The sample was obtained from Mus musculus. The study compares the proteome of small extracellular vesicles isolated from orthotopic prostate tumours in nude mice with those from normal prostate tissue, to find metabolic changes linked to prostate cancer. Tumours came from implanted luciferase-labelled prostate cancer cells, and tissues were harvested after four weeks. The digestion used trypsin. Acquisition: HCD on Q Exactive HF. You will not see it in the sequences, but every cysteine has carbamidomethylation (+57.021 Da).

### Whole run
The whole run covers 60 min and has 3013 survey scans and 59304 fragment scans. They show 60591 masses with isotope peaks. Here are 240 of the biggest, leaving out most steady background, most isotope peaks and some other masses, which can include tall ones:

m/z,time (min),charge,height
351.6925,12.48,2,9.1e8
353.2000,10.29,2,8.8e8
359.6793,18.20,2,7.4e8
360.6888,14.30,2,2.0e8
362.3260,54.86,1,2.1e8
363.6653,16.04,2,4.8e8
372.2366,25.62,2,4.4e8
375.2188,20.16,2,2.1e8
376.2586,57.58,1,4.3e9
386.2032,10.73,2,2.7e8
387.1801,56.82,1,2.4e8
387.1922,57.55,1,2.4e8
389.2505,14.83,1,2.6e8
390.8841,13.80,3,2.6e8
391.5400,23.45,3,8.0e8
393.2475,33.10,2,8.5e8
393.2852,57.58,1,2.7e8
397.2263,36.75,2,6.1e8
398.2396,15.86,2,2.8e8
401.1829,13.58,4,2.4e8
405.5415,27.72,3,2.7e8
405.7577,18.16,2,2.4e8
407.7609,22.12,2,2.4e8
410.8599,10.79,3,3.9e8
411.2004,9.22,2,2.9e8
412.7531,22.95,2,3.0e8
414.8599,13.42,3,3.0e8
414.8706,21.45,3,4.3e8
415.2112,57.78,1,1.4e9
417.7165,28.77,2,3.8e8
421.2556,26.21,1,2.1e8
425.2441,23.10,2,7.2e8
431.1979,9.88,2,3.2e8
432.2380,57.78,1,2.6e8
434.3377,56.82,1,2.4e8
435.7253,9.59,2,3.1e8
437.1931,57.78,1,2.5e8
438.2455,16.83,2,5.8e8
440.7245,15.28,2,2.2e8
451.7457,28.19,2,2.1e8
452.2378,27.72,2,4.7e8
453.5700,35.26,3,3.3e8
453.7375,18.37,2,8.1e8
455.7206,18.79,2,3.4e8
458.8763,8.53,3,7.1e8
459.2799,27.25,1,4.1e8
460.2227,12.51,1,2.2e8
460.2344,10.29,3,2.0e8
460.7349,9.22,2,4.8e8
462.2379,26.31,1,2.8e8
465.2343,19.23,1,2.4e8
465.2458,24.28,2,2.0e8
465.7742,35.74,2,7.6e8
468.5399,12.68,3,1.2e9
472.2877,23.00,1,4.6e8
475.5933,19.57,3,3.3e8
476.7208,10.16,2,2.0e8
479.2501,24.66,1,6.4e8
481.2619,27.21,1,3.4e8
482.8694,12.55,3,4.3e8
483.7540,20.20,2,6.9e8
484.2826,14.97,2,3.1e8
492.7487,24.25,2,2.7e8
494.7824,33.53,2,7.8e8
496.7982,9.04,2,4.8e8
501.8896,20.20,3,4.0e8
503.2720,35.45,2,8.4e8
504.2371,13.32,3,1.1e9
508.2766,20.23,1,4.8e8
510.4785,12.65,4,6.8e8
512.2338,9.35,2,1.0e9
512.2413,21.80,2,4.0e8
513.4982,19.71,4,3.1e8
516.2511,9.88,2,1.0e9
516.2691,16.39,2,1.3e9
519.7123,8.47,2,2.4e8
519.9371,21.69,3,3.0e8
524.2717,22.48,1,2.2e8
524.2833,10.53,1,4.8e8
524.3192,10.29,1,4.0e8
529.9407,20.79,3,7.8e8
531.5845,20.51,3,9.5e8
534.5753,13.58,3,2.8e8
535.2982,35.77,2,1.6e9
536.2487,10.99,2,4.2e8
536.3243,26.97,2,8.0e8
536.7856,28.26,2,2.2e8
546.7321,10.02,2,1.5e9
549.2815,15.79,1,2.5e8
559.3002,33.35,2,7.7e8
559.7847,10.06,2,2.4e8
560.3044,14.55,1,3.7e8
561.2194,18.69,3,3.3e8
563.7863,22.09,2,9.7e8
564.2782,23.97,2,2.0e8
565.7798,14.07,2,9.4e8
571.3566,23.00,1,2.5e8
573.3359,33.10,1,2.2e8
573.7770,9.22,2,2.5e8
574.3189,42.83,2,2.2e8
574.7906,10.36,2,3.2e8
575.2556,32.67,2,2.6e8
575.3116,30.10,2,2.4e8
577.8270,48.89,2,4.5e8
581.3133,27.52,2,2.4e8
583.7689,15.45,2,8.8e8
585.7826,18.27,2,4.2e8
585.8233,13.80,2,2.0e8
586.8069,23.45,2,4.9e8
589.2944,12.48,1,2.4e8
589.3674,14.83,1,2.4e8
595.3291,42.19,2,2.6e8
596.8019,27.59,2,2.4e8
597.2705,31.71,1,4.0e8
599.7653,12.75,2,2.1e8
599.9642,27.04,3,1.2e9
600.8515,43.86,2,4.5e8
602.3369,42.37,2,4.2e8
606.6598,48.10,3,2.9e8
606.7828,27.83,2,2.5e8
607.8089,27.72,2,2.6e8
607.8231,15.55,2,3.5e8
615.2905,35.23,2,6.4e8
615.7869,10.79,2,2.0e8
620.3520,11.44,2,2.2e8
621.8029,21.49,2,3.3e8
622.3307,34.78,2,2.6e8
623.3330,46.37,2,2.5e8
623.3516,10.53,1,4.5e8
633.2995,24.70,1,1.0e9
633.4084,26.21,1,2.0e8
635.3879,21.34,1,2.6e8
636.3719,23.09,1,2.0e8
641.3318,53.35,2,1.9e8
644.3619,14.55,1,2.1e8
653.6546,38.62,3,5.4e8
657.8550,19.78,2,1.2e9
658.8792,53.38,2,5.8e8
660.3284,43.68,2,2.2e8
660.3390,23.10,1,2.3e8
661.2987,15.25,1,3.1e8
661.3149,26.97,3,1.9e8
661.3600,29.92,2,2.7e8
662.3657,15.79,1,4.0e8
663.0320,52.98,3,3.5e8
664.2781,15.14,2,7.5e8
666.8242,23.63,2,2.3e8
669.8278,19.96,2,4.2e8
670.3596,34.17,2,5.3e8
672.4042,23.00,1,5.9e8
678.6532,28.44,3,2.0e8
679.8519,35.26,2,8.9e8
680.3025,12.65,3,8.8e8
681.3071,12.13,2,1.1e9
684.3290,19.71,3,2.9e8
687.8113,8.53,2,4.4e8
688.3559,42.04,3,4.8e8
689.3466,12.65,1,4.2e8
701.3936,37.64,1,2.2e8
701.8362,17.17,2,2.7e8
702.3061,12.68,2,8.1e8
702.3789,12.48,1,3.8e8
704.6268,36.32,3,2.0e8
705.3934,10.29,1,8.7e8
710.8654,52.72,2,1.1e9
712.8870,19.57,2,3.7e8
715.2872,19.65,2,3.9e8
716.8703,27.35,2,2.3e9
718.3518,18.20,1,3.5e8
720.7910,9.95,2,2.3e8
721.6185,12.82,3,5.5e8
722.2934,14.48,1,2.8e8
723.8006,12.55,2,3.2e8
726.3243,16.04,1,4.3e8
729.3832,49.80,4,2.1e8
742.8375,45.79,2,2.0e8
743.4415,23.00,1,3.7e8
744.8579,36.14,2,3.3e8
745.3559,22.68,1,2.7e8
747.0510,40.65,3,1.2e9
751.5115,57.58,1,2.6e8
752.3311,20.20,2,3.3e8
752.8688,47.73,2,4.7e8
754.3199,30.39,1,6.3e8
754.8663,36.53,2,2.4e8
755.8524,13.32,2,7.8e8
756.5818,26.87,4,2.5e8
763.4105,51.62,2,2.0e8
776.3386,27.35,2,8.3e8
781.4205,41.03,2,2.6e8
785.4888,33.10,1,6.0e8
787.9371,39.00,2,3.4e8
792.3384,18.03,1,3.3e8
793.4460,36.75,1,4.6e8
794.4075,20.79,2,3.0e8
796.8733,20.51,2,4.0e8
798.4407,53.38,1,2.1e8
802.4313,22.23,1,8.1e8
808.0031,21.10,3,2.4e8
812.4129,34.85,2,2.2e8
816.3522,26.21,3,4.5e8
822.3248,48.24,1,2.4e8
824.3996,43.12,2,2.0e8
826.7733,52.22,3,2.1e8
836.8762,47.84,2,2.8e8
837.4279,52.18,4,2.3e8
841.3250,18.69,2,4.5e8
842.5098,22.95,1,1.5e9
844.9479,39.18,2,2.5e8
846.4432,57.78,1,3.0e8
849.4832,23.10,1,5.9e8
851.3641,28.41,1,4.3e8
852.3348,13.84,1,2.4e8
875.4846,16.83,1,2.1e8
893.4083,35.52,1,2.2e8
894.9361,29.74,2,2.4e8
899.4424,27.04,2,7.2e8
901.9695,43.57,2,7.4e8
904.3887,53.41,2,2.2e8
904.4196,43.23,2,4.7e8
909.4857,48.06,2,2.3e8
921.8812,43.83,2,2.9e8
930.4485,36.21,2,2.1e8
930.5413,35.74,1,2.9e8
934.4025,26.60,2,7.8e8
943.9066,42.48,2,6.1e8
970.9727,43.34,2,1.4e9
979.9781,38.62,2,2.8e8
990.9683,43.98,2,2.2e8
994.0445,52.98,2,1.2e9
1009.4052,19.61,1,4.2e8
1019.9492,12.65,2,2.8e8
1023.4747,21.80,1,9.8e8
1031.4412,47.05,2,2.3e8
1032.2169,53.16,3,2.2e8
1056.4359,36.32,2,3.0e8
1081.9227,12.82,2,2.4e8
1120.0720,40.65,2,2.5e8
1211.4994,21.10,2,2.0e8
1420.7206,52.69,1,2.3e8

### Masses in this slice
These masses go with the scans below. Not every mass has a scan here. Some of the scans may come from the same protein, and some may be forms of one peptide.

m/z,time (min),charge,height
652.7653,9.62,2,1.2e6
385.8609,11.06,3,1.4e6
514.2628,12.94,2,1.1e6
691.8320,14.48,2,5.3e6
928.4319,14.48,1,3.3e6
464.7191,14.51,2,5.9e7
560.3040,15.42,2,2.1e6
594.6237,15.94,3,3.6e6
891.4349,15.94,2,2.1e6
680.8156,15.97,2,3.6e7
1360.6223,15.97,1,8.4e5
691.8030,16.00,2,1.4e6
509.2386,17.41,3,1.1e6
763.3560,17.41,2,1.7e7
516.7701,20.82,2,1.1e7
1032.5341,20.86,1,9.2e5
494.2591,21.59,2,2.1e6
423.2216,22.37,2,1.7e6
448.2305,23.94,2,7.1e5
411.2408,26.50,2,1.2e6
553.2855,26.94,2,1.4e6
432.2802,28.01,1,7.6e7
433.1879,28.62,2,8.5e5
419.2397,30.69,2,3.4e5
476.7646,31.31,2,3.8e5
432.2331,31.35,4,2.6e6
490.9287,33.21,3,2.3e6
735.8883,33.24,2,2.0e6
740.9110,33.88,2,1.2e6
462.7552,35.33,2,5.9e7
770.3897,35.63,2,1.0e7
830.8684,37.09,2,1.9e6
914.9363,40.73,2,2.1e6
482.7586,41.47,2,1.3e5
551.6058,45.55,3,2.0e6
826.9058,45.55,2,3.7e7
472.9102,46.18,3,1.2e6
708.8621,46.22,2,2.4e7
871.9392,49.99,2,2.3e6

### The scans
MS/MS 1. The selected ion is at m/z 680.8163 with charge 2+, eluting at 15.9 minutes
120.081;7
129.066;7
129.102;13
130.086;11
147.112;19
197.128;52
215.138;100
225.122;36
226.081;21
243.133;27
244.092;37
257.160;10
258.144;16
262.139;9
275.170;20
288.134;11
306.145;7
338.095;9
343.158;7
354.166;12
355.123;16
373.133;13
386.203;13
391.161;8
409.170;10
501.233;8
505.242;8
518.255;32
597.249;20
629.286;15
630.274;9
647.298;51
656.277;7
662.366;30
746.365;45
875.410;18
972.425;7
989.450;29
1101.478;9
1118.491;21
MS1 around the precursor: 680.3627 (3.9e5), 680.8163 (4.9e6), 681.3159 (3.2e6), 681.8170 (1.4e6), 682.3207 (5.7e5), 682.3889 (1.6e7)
Best hit: ELENEVENEQK
Posterior probability: 0.99
Protein: Myosin-4 (Myh4, Q5SX39)
Peak assignments: {"129.102": "y1-H2O", "130.086": "y1-NH3", "147.112": "y1", "215.138": "a2", "225.122": "b2-H2O", "226.081": "int. EN-H2O", "243.133": "b2", "244.092": "int. EN", "257.160": "y2-H2O", "258.144": "y2-NH3", "275.170": "y2", "343.158": "int. NEV", "354.166": "b3-H2O", "355.123": "int. ENE-H2O", "373.133": "int. ENE", "386.203": "y3-H2O", "501.233": "y4-NH3", "518.255": "y4", "597.249": "b5-H2O", "629.286": "y5-H2O", "630.274": "y5-NH3", "647.298": "y5", "746.365": "y6", "875.410": "y7", "972.425": "y8-NH3", "989.450": "y8", "1118.491": "y9"}

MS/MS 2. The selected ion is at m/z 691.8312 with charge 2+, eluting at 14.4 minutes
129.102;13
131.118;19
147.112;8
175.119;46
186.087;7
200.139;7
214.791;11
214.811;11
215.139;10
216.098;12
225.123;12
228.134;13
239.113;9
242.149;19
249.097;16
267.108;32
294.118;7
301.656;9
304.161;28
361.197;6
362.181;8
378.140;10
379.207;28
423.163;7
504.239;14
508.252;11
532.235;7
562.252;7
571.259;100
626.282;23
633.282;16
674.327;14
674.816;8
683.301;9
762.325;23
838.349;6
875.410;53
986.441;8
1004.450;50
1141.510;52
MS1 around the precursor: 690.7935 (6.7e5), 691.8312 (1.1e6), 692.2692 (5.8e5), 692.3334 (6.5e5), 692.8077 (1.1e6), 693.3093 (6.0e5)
Best hit: IQHELEEAEER
Posterior probability: 0.50
Other contenders: LQHELEEAEER [0.50]
Protein: Myosin-4 (Myh4, Q5SX39) (or a close relative)
Peak assignments under the best match: {"175.119": "y1", "225.123": "b2-NH3", "239.113": "int. HE-CO", "242.149": "b2", "249.097": "int. HE-H2O", "267.108": "int. HE", "304.161": "y2", "361.197": "b3-H2O", "362.181": "b3-NH3", "379.207": "b3", "504.239": "y4", "508.252": "b4", "562.252": "y9-H2O 2+", "571.259": "y9 2+", "626.282": "y10-H2O 2+", "633.282": "y5", "762.325": "y6", "875.410": "y7", "986.441": "y8-H2O", "1004.450": "y8", "1141.510": "y9"}

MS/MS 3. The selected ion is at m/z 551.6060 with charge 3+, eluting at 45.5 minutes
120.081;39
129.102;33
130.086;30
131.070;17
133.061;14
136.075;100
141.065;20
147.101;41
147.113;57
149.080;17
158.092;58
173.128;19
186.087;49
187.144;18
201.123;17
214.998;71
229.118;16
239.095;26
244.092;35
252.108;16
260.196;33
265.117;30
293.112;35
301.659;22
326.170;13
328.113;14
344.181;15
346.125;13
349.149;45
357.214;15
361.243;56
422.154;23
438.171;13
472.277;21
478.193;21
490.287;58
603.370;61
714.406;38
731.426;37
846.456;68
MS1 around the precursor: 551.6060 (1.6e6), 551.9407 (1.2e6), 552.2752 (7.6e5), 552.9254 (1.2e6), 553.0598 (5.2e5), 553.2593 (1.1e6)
Best hit: NAYEESLDQLETLK
Posterior probability: 0.99
Protein: Myosin-4 (Myh4, Q5SX39) (or a close relative)
Peak assignments: {"129.102": "y1-H2O", "130.086": "y1-NH3", "136.075": "Y immonium", "147.113": "y1", "158.092": "a2", "173.128": "int. SL-CO", "186.087": "b2", "201.123": "int. SL", "229.118": "int. LD", "244.092": "int. DQ", "260.196": "y2", "265.117": "int. YE-CO", "293.112": "int. YE", "326.170": "int. LET-H2O", "328.113": "int. EES-H2O", "344.181": "int. LET", "346.125": "int. EES", "349.149": "b3", "357.214": "y6-H2O 2+", "361.243": "y3", "422.154": "int. YEE", "472.277": "y4-H2O", "478.193": "b4", "490.287": "y4", "603.370": "y5", "714.406": "y6-NH3", "731.426": "y6", "846.456": "y7"}

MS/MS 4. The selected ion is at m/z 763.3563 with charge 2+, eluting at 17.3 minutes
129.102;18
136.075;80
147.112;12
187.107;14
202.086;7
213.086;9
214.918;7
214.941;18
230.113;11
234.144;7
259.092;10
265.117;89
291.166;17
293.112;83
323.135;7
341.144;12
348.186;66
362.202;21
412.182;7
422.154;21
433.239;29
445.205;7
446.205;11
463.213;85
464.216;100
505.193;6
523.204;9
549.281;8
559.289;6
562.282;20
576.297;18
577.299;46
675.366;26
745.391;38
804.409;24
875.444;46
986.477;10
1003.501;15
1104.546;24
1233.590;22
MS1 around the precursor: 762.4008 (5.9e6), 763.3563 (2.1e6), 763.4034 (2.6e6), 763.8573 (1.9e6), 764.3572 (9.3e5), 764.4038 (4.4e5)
Best hit: YEETQAELEASQK
Posterior probability: 0.99
Protein: Myosin-4 (Myh4, Q5SX39)
Peak assignments: {"129.102": "y1-H2O", "136.075": "Y immonium", "147.112": "y1", "230.113": "int. TQ", "259.092": "int. EE", "265.117": "a2", "293.112": "b2", "362.202": "y3", "422.154": "b3", "433.239": "y4", "505.193": "b4-H2O", "523.204": "b4", "562.282": "y5", "675.366": "y6", "804.409": "y7", "875.444": "y8", "986.477": "y9-NH3", "1003.501": "y9", "1104.546": "y10", "1233.590": "y11"}

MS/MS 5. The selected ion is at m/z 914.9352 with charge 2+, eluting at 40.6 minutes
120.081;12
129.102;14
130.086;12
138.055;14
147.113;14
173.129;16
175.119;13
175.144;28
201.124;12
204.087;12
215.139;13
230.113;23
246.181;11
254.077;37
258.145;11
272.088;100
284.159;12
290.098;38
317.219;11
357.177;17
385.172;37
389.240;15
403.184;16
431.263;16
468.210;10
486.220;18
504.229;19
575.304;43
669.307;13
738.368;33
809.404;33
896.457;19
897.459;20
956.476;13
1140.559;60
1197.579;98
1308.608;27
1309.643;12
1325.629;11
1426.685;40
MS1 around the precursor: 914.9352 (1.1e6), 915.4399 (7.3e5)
Best hit: DSSITQGPSFAYGELEK
Posterior probability: 0.99
Protein: Myosin-11 (Myh11, A0A338P6K2)
Peak assignments: {"120.081": "F immonium", "129.102": "y1-H2O", "130.086": "y1-NH3", "147.113": "y1", "173.129": "int. SI-CO", "201.124": "int. SI", "215.139": "int. IT", "230.113": "int. TQ", "258.145": "y2-H2O", "272.088": "b3-H2O", "290.098": "b3", "385.172": "b4-H2O", "389.240": "y3", "403.184": "b4", "486.220": "b5-H2O", "504.229": "b5", "575.304": "y5", "738.368": "y6", "809.404": "y7", "956.476": "y8", "1140.559": "y10", "1197.579": "y11", "1308.608": "y12-NH3", "1325.629": "y12", "1426.685": "y13"}

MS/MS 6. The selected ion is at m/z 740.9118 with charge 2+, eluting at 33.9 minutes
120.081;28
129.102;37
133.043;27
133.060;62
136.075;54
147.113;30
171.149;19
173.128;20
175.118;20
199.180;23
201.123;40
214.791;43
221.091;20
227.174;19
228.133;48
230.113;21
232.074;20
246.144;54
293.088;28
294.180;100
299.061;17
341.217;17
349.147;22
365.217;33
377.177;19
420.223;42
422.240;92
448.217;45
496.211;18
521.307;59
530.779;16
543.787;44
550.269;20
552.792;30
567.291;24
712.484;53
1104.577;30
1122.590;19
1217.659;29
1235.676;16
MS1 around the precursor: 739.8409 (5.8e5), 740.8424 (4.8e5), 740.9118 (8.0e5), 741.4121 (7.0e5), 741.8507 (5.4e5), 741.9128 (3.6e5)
Best hit: VQLLHTQNTSLIN
Posterior probability: 0.85
Protein: Myosin-4 (Myh4, Q5SX39) (or a close relative)
Peak assignments: {"133.060": "y1", "228.133": "b2", "246.144": "y2", "341.217": "b3", "552.792": "b10-H2O 2+", "1104.577": "b10-H2O", "1122.590": "b10", "1217.659": "b11-H2O", "1235.676": "b11"}

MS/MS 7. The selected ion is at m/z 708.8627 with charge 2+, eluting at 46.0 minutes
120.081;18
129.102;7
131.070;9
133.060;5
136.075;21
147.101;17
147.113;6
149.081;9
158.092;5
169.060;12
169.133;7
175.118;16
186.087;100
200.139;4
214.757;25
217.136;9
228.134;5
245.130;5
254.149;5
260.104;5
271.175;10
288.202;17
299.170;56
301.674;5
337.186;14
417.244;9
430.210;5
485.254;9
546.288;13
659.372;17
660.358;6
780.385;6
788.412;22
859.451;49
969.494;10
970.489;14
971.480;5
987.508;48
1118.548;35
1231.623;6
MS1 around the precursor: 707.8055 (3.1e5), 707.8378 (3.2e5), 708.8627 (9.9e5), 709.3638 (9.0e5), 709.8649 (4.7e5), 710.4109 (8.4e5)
Best hit: ANLMQAEIEELR
Posterior probability: 0.99
Protein: Myosin-4 (Myh4, Q5SX39)
Peak assignments: {"158.092": "a2", "169.060": "b2-NH3", "175.118": "y1", "186.087": "b2", "200.139": "int. NL-CO", "217.136": "int. LM-CO", "228.134": "int. NL", "245.130": "int. LM", "260.104": "int. MQ", "271.175": "a3", "288.202": "y2", "299.170": "b3", "417.244": "y3", "430.210": "b4", "485.254": "y8-H2O 2+", "546.288": "y4", "659.372": "y5", "788.412": "y6", "859.451": "y7", "969.494": "y8-H2O", "970.489": "y8-NH3", "987.508": "y8", "1118.548": "y9", "1231.623": "y10"}

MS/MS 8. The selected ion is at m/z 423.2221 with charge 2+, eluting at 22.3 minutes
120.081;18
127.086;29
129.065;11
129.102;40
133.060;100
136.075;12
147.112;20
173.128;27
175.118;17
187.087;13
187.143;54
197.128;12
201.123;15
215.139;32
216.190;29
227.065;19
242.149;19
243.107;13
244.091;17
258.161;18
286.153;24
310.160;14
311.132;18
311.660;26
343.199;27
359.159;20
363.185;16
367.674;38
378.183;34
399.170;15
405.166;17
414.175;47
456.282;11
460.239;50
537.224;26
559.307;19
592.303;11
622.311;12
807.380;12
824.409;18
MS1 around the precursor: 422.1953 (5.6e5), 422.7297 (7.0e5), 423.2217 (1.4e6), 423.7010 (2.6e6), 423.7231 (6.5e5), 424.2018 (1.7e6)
Best hit: no reliable match

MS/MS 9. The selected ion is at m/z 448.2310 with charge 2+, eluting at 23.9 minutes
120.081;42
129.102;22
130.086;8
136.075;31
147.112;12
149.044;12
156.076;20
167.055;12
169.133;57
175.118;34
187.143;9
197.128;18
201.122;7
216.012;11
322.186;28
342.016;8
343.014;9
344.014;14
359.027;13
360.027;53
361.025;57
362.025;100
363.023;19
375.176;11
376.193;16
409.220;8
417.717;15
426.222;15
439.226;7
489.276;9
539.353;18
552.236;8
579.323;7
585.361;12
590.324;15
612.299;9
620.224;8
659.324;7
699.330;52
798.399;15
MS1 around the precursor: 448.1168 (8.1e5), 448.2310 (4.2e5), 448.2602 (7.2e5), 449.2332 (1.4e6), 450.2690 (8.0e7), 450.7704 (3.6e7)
Best hit: PVSWHNR
Posterior probability: 0.99
Protein: Lactadherin (Mfge8, P21956)
Peak assignments: {"169.133": "a2", "175.118": "y1", "197.128": "b2", "426.222": "y3", "439.226": "parent-H2O 2+", "612.299": "y4", "699.330": "y5", "798.399": "y6"}

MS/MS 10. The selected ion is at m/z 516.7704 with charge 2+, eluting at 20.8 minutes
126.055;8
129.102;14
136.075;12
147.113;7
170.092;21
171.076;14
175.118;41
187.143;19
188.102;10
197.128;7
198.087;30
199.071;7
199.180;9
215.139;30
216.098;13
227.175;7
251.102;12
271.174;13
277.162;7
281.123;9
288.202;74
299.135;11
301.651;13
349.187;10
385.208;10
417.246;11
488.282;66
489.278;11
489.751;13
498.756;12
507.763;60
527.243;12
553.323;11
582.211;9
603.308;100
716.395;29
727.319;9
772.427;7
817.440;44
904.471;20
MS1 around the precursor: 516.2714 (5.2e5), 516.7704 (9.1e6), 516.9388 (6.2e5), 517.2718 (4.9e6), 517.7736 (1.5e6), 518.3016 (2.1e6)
Best hit: QSTLDAEIR
Posterior probability: 0.99
Protein: Myosin-4 (Myh4, Q5SX39) (or a close relative)
Peak assignments: {"175.118": "y1", "187.143": "int. TL-CO", "188.102": "a2", "197.128": "int. TL-H2O", "198.087": "b2-H2O", "199.071": "b2-NH3", "215.139": "int. TL", "216.098": "b2", "271.174": "y2-NH3", "288.202": "y2", "299.135": "b3-H2O", "417.246": "y3", "488.282": "y4", "507.763": "parent-H2O 2+", "527.243": "b5-H2O", "603.308": "y5", "716.395": "y6", "727.319": "b7-H2O", "817.440": "y7", "904.471": "y8"}

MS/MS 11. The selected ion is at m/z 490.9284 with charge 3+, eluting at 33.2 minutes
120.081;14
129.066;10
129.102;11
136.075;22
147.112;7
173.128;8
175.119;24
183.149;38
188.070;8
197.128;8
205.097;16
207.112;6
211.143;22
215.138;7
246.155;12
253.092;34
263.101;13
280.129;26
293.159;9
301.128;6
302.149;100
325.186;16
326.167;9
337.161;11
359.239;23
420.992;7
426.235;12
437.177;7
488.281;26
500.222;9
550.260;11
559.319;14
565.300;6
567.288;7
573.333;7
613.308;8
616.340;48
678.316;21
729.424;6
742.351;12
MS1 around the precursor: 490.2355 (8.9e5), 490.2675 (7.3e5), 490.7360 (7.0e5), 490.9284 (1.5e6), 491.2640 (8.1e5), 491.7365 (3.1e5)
Best hit: AQHYLELGAEIAR
Posterior probability: 0.99
Protein: Mannosyl-oligosaccharide 1,2-alpha-mannosidase IA (Man1a1, P45700)
Peak assignments: {"136.075": "Y immonium", "175.119": "y1", "246.155": "y2", "337.161": "b3", "359.239": "y3", "488.281": "y4", "500.222": "b4", "559.319": "y5", "613.308": "b5", "616.340": "y6", "729.424": "y7", "742.351": "b6"}

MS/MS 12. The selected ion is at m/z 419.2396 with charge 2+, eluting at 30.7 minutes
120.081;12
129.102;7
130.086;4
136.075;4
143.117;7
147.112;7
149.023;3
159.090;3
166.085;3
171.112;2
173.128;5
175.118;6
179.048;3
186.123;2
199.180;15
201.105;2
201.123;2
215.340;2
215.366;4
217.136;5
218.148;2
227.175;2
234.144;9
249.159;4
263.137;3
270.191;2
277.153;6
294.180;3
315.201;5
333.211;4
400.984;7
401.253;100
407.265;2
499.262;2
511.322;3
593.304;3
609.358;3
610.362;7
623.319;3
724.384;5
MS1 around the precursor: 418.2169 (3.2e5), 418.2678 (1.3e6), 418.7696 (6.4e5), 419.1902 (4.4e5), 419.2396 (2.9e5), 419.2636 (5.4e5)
Best hit: LSTELFK
Posterior probability: 0.40
Other contenders: LSTEIFK [0.40]
Protein: Myosin-4 (Myh4, Q5SX39) (or a close relative), if the peptide is right
Peak assignments under the best match: {"120.081": "F immonium", "129.102": "y1-H2O", "130.086": "y1-NH3", "147.112": "y1", "173.128": "a2", "201.123": "b2", "277.153": "y2-NH3", "294.180": "y2", "407.265": "y3", "724.384": "y6"}

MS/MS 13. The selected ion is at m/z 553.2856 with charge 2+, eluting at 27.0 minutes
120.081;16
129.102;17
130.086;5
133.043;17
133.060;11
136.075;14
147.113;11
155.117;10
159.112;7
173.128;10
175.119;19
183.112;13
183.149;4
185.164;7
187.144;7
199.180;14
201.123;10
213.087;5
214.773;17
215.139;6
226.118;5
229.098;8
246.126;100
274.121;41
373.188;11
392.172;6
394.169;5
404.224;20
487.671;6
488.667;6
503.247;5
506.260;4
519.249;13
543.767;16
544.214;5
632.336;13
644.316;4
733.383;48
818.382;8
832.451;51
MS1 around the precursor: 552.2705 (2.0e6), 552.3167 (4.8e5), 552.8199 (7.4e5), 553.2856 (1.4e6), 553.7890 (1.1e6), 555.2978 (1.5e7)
Best hit: CLVTLDTQR
Posterior probability: 0.99
Protein: Lactadherin (Mfge8, P21956)
Peak assignments: {"133.043": "a1", "173.128": "int. VT-CO", "175.119": "y1", "183.112": "int. VT-H2O", "187.144": "int. TL-CO", "201.123": "int. VT", "215.139": "int. TL", "246.126": "a2", "274.121": "b2", "373.188": "b3", "404.224": "y3", "519.249": "y4", "632.336": "y5", "733.383": "y6", "832.451": "y7"}

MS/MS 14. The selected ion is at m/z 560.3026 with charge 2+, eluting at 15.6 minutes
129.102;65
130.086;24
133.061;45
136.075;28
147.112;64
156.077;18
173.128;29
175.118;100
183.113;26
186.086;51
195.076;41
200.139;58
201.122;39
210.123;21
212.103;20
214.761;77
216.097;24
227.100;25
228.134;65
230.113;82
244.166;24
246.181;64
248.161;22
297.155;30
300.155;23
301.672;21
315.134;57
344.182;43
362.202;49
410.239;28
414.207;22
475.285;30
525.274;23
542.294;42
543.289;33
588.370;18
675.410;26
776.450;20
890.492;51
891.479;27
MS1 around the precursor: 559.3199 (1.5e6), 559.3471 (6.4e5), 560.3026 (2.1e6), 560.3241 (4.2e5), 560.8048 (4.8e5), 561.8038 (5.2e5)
Best hit: TQNTSLINTK
Posterior probability: 0.99
Protein: Myosin-4 (Myh4, Q5SX39) (or a close relative)
Peak assignments: {"129.102": "y1-H2O", "130.086": "y1-NH3", "147.112": "y1", "212.103": "b2-H2O", "230.113": "b2", "248.161": "y2", "362.202": "y3", "475.285": "y4", "588.370": "y5", "776.450": "y7", "890.492": "y8"}

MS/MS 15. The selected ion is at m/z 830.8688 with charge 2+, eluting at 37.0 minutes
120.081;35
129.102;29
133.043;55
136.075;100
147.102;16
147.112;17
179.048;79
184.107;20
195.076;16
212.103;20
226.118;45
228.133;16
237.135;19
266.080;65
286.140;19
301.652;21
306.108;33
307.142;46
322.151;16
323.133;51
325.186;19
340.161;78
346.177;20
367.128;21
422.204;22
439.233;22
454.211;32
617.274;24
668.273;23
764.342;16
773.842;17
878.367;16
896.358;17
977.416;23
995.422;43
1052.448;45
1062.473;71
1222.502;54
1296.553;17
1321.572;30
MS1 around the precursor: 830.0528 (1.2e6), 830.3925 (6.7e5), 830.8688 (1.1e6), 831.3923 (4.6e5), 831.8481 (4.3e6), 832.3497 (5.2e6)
Best hit: NPQVCPSNFYFCK
Posterior probability: 0.99
Protein: Lymphocyte antigen 6D (Ly6d, P35459)
Peak assignments: {"120.081": "F immonium", "129.102": "y1-H2O", "133.043": "C(cam) immonium", "136.075": "Y immonium", "147.112": "y1", "184.107": "a2", "195.076": "b2-NH3", "212.103": "b2", "226.118": "int. PQ", "228.133": "int. QV", "307.142": "y2", "322.151": "b3-H2O", "323.133": "b3-NH3", "325.186": "int. PQV", "340.161": "b3", "422.204": "b4-NH3", "439.233": "b4", "454.211": "y3", "617.274": "y4", "764.342": "y5", "773.842": "y12 2+", "1062.473": "y8", "1222.502": "y9", "1321.572": "y10"}

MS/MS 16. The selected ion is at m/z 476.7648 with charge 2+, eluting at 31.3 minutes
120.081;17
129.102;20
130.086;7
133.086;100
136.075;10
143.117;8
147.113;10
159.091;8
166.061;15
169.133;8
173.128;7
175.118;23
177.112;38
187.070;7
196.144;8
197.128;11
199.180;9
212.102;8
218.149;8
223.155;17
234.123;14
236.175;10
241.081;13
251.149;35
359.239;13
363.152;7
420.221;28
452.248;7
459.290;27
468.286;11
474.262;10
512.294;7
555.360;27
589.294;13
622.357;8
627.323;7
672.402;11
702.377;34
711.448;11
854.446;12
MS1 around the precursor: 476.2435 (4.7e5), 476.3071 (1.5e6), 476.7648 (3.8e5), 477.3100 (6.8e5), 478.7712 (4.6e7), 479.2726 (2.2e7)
Best hit: LHLDDALR
Posterior probability: 0.99
Protein: Myosin-4 (Myh4, Q5SX39) (or a close relative)
Peak assignments: {"175.118": "y1", "223.155": "a2", "251.149": "b2", "359.239": "y3", "420.221": "y7 2+", "474.262": "y4", "589.294": "y5", "702.377": "y6"}

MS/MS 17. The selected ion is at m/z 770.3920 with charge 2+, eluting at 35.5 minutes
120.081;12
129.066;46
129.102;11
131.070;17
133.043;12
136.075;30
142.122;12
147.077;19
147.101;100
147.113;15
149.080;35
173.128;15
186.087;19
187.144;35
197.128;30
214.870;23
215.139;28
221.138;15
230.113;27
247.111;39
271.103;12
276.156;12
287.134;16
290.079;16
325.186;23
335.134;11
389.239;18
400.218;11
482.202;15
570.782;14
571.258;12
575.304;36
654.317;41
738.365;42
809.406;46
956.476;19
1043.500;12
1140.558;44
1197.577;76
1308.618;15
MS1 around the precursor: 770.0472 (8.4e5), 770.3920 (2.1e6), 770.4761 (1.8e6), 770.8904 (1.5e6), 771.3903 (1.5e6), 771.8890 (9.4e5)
Against scan 5, the neutral mass is about 289.09 Da lighter. Recurring here: scan 5's y1, y3, y5, y6, y7, y8, y10 and y11. Moved by the same mass: scan 5's b5 to 215.139 (b2 here).
Best hit: ITQGPSFAYGELEK
Posterior probability: 0.99
Protein: Myosin-11 (Myh11, A0A338P6K2)
Peak assignments: {"120.081": "F immonium", "129.102": "y1-H2O", "136.075": "Y immonium", "147.113": "y1", "186.087": "int. QG", "187.144": "a2", "197.128": "b2-H2O", "215.139": "b2", "230.113": "int. TQ", "276.156": "y2", "287.134": "int. TQG", "325.186": "b3-H2O", "389.239": "y3", "400.218": "b4", "570.782": "y10 2+", "575.304": "y5", "654.317": "y12-H2O 2+", "738.365": "y6", "809.406": "y7", "956.476": "y8", "1043.500": "y9", "1140.558": "y10", "1197.577": "y11", "1308.618": "y12-NH3"}

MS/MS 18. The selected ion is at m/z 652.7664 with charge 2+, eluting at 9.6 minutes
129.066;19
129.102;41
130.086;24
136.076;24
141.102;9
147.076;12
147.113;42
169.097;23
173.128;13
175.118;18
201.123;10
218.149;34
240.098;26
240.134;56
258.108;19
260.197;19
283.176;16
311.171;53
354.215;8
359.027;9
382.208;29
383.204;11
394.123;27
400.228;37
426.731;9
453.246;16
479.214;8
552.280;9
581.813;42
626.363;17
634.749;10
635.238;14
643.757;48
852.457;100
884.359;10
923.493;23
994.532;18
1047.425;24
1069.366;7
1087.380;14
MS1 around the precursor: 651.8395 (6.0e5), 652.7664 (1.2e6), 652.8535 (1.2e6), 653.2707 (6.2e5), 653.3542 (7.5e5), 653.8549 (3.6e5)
Best hit: EQYEEEQEAK, carrying a sodium ion in place of a proton (+21.982 Da) at an undetermined site
Posterior probability: 0.40
Protein: Myosin-4 (Myh4, Q5SX39) (or a close relative), if the peptide is right
Peak assignments: {"129.102": "y1-H2O", "130.086": "y1-NH3", "136.076": "Y immonium", "147.113": "y1", "201.123": "y2-NH3", "218.149": "y2", "240.098": "b2-H2O", "258.108": "b2", "643.757": "parent-H2O 2+", "884.359": "y7", "1047.425": "y8", "1069.366": "b8-H2O", "1087.380": "b8"}

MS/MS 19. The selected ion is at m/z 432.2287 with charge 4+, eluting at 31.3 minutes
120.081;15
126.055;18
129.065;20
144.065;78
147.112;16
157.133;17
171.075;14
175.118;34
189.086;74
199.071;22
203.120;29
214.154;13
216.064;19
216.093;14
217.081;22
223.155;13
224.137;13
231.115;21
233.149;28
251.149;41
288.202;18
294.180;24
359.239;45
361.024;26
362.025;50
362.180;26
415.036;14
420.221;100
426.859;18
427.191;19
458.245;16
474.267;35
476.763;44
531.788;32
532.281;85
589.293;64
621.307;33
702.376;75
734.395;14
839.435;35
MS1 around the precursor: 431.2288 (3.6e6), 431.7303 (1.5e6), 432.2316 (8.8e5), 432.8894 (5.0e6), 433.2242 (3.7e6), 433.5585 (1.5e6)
Against scan 16, the neutral mass is about 773.37 Da heavier. The peaks in common include that scan's y1, y3, y4, y5, y6 and y7 2+.
Best hit: GMLKDTQLHLDDALR
Posterior probability: 0.99
Protein: Myosin-4 (Myh4, Q5SX39)
Peak assignments: {"175.118": "y1", "189.086": "int. DT-CO", "199.071": "int. DT-H2O", "217.081": "int. DT", "223.155": "int. LH-CO", "251.149": "int. LH", "288.202": "y2", "359.239": "y3", "420.221": "y7 2+", "474.267": "y4", "476.763": "y8 2+", "531.788": "y9-H2O 2+", "532.281": "y9-NH3 2+", "589.293": "y5", "702.376": "y6", "839.435": "y7"}

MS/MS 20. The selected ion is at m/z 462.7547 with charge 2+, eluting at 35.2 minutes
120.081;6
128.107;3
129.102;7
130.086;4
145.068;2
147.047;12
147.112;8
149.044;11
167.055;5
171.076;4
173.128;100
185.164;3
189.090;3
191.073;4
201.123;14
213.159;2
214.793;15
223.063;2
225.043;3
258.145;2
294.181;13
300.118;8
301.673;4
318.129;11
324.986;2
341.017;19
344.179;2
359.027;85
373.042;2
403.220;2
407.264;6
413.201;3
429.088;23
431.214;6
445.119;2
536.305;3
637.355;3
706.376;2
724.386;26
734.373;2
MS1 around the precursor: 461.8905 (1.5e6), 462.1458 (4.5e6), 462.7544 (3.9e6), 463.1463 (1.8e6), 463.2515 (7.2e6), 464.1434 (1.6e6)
Best hit: SLSTELFK
Posterior probability: 0.50
Other contenders: SLSTEIFK [0.50]
Protein: Myosin-4 (Myh4, Q5SX39) (or a close relative)
Peak assignments under the best match: {"120.081": "F immonium", "129.102": "y1-H2O", "130.086": "y1-NH3", "147.112": "y1", "173.128": "a2", "201.123": "b2", "294.181": "y2", "300.118": "int. STE-H2O", "318.129": "int. STE", "344.179": "int. TEL", "407.264": "y3", "431.214": "int. LSTE", "536.305": "y4", "637.355": "y5", "706.376": "y6-H2O", "724.386": "y6"}

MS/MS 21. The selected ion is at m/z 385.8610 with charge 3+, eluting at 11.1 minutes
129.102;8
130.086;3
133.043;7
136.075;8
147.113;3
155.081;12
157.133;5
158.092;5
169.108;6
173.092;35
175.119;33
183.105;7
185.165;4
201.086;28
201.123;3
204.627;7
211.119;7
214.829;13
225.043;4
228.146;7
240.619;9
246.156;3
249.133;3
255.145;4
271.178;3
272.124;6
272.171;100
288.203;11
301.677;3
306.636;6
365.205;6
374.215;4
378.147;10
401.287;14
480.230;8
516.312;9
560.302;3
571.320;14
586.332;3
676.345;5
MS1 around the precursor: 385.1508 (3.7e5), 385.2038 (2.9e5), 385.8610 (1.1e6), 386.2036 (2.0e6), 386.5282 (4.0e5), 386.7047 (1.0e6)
Best hit: ARHDCDLLR
Posterior probability: 0.99
Protein: Myosin-4 (Myh4, Q5SX39) (or a close relative)
Peak assignments: {"133.043": "C(cam) immonium", "158.092": "y1-NH3", "175.119": "y1", "183.105": "b3 2+", "211.119": "b2-NH3", "228.146": "b2", "240.619": "b4 2+", "271.178": "y2-NH3", "288.203": "y2", "365.205": "b3", "378.147": "b6 2+", "401.287": "y3", "480.230": "b4", "516.312": "y4", "676.345": "y5"}

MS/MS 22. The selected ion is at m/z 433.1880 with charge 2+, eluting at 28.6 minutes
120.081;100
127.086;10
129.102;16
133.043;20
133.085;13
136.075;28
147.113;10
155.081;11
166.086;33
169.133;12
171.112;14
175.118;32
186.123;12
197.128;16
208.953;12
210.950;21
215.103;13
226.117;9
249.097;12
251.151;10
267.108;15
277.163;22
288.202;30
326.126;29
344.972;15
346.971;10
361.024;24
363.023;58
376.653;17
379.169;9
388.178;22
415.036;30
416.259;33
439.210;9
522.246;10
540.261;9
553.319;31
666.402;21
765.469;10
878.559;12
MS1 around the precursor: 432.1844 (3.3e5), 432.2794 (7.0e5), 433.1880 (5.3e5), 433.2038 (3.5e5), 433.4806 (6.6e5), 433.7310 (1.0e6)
Best hit: MGHLTCF
Posterior probability: 0.70
Protein: Mannosyl-oligosaccharide 1,2-alpha-mannosidase IA (Man1a1, P45700), if the peptide is right
Peak assignments: {"120.081": "F immonium", "133.043": "C(cam) immonium", "166.086": "y1", "326.126": "b3", "439.210": "b4", "522.246": "b5-H2O", "540.261": "b5"}

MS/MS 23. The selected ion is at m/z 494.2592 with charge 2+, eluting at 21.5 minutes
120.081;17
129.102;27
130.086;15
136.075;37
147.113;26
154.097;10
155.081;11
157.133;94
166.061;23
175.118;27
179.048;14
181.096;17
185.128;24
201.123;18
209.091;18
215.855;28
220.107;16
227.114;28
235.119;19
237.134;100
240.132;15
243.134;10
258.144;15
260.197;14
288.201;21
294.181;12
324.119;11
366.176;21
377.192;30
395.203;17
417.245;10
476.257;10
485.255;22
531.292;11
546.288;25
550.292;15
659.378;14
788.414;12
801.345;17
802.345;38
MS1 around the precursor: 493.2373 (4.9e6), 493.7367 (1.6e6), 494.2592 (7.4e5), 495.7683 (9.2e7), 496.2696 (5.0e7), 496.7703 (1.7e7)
Best hit: QAEIEELR
Posterior probability: 0.45
Other contenders: QAELEELR [0.45]
Protein: Myosin-4 (Myh4, Q5SX39) (or a close relative)
Peak assignments under the best match: {"175.118": "y1", "288.201": "y2", "417.245": "y3", "485.255": "parent-H2O 2+", "546.288": "y4", "659.378": "y5", "788.414": "y6"}

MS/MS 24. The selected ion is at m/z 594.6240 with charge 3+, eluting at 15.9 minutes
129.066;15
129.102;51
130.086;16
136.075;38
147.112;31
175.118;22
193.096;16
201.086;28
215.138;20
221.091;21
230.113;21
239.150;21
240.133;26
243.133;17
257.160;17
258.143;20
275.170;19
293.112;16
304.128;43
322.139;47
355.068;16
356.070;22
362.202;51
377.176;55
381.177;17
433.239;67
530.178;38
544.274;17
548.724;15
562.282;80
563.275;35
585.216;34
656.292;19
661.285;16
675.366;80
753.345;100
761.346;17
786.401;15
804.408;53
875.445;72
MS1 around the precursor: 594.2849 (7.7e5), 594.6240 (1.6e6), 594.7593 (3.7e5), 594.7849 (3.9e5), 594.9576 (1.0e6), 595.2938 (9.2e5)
Compared with scan 4, this peptide measures about 256.15 Da heavier. Shared peaks include that scan's y1, y3, y4, y5, y6, y7 and y8.
Best hit: QKYEETQAELEASQK
Posterior probability: 0.99
Protein: Myosin-4 (Myh4, Q5SX39)
Peak assignments: {"129.102": "y1-H2O", "130.086": "y1-NH3", "136.075": "Y immonium", "147.112": "y1", "201.086": "int. AE", "215.138": "int. EL-CO", "230.113": "int. TQ", "239.150": "b2-H2O", "240.133": "b2-NH3", "243.133": "int. EL", "257.160": "b2", "258.143": "y2-NH3", "275.170": "y2", "293.112": "int. YE", "362.202": "y3", "381.177": "b6-H2O 2+", "433.239": "y4", "544.274": "y5-H2O", "562.282": "y5", "661.285": "b5-NH3", "675.366": "y6", "761.346": "b6-H2O", "786.401": "y7-H2O", "804.408": "y7", "875.445": "y8"}

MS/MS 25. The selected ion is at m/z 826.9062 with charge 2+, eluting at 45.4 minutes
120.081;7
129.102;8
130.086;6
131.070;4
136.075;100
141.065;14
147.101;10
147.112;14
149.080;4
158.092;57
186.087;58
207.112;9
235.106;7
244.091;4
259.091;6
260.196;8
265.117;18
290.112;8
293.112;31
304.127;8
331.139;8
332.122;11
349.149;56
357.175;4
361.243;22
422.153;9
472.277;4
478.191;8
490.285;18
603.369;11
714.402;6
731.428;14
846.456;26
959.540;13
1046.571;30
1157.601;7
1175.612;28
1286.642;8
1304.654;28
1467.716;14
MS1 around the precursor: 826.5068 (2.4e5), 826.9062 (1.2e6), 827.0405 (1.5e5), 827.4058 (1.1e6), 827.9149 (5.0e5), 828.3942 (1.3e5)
Same neutral mass as scan 3, at another charge and at about the same time. Shared peaks include that scan's b4, y1, y2, y3, y4, y5, y6 and y7.
Best hit: NAYEESLDQLETLK
Posterior probability: 0.99
Protein: Myosin-4 (Myh4, Q5SX39) (or a close relative)
Peak assignments: {"129.102": "y1-H2O", "130.086": "y1-NH3", "136.075": "Y immonium", "147.112": "y1", "158.092": "a2", "186.087": "b2", "207.112": "int. AY-CO", "235.106": "int. AY", "244.091": "int. DQ", "259.091": "int. EE", "260.196": "y2", "265.117": "int. YE-CO", "293.112": "int. YE", "331.139": "b3-H2O", "332.122": "b3-NH3", "349.149": "b3", "357.175": "int. LDQ", "361.243": "y3", "422.153": "int. YEE", "472.277": "y4-H2O", "478.191": "b4", "490.285": "y4", "603.369": "y5", "714.402": "y6-NH3", "731.428": "y6", "846.456": "y7", "959.540": "y8", "1046.571": "y9", "1157.601": "y10-H2O", "1175.612": "y10", "1286.642": "y11-H2O", "1304.654": "y11", "1467.716": "y12"}

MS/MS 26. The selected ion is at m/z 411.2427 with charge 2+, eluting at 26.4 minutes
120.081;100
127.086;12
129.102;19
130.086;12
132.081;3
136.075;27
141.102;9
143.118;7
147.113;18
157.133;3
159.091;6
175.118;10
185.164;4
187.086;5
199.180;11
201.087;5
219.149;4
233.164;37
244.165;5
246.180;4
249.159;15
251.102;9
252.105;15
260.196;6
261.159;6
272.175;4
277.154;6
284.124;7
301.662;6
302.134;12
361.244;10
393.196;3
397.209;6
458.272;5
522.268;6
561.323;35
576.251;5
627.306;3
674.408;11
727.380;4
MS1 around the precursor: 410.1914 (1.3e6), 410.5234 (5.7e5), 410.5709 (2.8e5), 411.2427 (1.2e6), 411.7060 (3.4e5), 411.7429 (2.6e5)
Best hit: FLAETLK
Posterior probability: 0.95
Protein: Mannosyl-oligosaccharide 1,2-alpha-mannosidase IA (Man1a1, P45700) (or a close relative)
Peak assignments: {"120.081": "F immonium", "129.102": "y1-H2O", "130.086": "y1-NH3", "147.113": "y1", "201.087": "int. AE", "233.164": "a2", "260.196": "y2", "261.159": "b2", "284.124": "int. AET-H2O", "302.134": "int. AET", "361.244": "y3", "561.323": "y5", "674.408": "y6"}

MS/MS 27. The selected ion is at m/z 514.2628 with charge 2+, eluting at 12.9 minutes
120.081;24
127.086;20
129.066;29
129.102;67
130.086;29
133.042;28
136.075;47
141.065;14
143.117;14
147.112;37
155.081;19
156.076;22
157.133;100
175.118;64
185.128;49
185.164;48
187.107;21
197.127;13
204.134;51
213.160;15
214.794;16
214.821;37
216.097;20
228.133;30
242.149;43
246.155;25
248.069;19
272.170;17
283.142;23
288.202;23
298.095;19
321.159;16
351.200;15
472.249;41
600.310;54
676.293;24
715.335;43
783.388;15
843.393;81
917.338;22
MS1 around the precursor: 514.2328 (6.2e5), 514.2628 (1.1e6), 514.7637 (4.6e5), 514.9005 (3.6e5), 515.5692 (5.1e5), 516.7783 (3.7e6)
Best hit: ALGADGAPEAR
Posterior probability: 0.99
Protein: Mannosyl-oligosaccharide 1,2-alpha-mannosidase IA (Man1a1, P45700)
Peak assignments: {"157.133": "a2", "175.118": "y1", "185.128": "b2", "242.149": "b3", "246.155": "y2", "472.249": "y4", "600.310": "y6", "715.335": "y7", "843.393": "y9"}

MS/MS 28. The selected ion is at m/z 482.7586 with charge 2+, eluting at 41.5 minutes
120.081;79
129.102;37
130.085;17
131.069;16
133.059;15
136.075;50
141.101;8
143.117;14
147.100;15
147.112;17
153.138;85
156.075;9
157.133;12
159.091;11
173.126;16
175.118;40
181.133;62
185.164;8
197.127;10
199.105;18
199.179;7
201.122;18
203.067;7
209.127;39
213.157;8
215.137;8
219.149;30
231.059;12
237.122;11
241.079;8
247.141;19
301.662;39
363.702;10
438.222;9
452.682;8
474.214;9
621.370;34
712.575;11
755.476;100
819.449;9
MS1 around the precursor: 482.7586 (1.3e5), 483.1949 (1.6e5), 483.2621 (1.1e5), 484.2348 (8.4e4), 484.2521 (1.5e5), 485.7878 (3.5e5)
Best hit: none found

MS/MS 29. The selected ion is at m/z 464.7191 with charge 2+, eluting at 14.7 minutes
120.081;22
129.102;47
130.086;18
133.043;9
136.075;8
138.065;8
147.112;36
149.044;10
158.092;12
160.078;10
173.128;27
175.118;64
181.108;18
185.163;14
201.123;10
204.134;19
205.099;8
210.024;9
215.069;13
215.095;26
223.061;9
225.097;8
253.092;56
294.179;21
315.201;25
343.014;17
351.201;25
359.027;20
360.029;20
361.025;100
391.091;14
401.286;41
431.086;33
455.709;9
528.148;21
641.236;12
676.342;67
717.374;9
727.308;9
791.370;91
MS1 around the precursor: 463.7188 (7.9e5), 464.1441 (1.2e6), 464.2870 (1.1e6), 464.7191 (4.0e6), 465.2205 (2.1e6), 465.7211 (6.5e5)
Compared with scan 21, the neutral mass is about 227.14 Da lighter. Recurring here: that scan's y1, y3 and y5. Moved by the same mass: scan 21's b4 to 253.092 (b2 here).
Best hit: HDCDLLR
Posterior probability: 0.99
Protein: Myosin-4 (Myh4, Q5SX39) (or a close relative)
Peak assignments: {"133.043": "C(cam) immonium", "158.092": "y1-NH3", "175.118": "y1", "225.097": "a2", "253.092": "b2", "391.091": "int. DCD", "401.286": "y3", "455.709": "parent-H2O 2+", "528.148": "b4", "641.236": "b5", "676.342": "y5", "791.370": "y6"}

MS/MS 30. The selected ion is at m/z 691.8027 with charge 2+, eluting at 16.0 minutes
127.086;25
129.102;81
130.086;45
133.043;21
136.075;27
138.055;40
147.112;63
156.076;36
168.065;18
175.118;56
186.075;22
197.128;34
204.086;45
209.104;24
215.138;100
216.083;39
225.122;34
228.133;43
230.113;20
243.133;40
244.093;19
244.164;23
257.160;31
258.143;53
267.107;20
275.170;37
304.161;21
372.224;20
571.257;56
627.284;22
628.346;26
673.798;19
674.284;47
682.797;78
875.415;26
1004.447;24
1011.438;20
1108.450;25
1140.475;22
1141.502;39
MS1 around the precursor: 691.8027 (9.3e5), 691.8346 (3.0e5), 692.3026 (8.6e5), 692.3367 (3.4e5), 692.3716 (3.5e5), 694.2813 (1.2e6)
Against scan 1, this peptide measures about 21.97 Da heavier. Shared peaks include that scan's b2, y1 and y2. Shifted by that mass: scan 1's y8 to 1011.438, y9 to 1140.475.
Best hit: ELENEVENEQK and a sodium ion in place of a proton (+21.982 Da), position not fixed by the fragments
Posterior probability: 0.90
Protein: Myosin-4 (Myh4, Q5SX39)
Peak assignments: {"129.102": "y1-H2O", "130.086": "y1-NH3", "147.112": "y1", "215.138": "a2", "225.122": "b2-H2O", "243.133": "b2", "257.160": "y2-H2O", "258.143": "y2-NH3", "275.170": "y2", "627.284": "y10 2+", "682.797": "parent-H2O 2+", "1011.438": "y8", "1108.450": "b9", "1140.475": "y9"}

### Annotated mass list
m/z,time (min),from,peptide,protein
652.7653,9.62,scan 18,EQYEEEQEAK with a sodium ion in place of a proton (+21.982 Da) (unlocalised) (only a guess),"Myh4 (or a close relative), if the peptide is right"
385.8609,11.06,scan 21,ARHDCDLLR,Myh4 (or a close relative)
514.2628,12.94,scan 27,ALGADGAPEAR,Man1a1
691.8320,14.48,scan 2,IQHELEEAEER (I or L uncertain),Myh4 (or a close relative)
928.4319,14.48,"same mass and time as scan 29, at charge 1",HDCDLLR,Myh4 (or a close relative)
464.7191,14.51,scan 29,HDCDLLR,Myh4 (or a close relative)
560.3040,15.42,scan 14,TQNTSLINTK,Myh4 (or a close relative)
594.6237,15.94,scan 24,QKYEETQAELEASQK,Myh4
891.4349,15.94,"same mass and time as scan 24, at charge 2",QKYEETQAELEASQK,Myh4
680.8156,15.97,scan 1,ELENEVENEQK,Myh4
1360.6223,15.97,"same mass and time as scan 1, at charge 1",ELENEVENEQK,Myh4
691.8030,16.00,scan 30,ELENEVENEQK with a sodium ion in place of a proton (+21.982 Da); the site is not settled,Myh4
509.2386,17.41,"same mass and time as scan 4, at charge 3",YEETQAELEASQK,Myh4
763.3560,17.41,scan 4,YEETQAELEASQK,Myh4
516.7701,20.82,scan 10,QSTLDAEIR,Myh4 (or a close relative)
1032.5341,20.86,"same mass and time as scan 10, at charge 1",QSTLDAEIR,Myh4 (or a close relative)
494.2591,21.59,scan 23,QAEIEELR (I or L uncertain),Myh4 (or a close relative)
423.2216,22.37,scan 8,no label,-
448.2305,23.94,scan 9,PVSWHNR,Mfge8
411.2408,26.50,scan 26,FLAETLK,Man1a1 (or a close relative)
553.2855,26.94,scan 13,CLVTLDTQR,Mfge8
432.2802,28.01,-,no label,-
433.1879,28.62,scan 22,MGHLTCF (uncertain),"Man1a1, if the peptide is right"
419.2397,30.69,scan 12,LSTELFK (only a guess),"Myh4 (or a close relative), if the peptide is right"
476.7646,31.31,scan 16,LHLDDALR,Myh4 (or a close relative)
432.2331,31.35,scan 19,GMLKDTQLHLDDALR,Myh4
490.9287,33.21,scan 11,AQHYLELGAEIAR,Man1a1
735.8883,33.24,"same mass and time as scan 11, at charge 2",AQHYLELGAEIAR,Man1a1
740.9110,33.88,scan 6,VQLLHTQNTSLIN,Myh4 (or a close relative)
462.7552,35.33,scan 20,SLSTELFK (I or L uncertain),Myh4 (or a close relative)
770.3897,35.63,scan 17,ITQGPSFAYGELEK,Myh11
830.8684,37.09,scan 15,NPQVCPSNFYFCK,Ly6d
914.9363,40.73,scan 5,DSSITQGPSFAYGELEK,Myh11
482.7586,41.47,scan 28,no label,-
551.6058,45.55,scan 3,NAYEESLDQLETLK,Myh4 (or a close relative)
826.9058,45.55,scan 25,NAYEESLDQLETLK,Myh4 (or a close relative)
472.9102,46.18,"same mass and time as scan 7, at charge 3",ANLMQAEIEELR,Myh4
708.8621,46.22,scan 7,ANLMQAEIEELR,Myh4
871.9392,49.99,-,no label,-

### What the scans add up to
- Scans 1, 2, 3, 4, 6, 7, 10, 14, 16, 19, 20, 21, 23, 24, 25, 29 and 30: 15 peptides of Myosin-4 (Myh4, Q5SX39). These scans cover residues 1340-1348, 1462-1476, 1480-1487, 1490-1503, 1602-1610, 1652-1666, 1682-1693, 1717-1731, 1825-1835 and 1903-1913 of its 1939 residues. 10 of the peptides could also come from a close relative. Scans 12 and 18 may belong here too.
- Scans 5 and 17: 2 peptides of Myosin-11 (Myh11, A0A338P6K2). These scans cover residues 207-223 of its 1979 residues.
- Scans 9 and 13: 2 peptides of Lactadherin (Mfge8, P21956). These scans cover residues 79-87 and 447-453 of its 463 residues.
- Scans 11, 26 and 27: 3 peptides of Mannosyl-oligosaccharide 1,2-alpha-mannosidase IA (Man1a1, P45700). These scans cover residues 485-508 and 608-614 of its 655 residues. 1 of the peptides could also come from a close relative. Scan 22 may belong here too.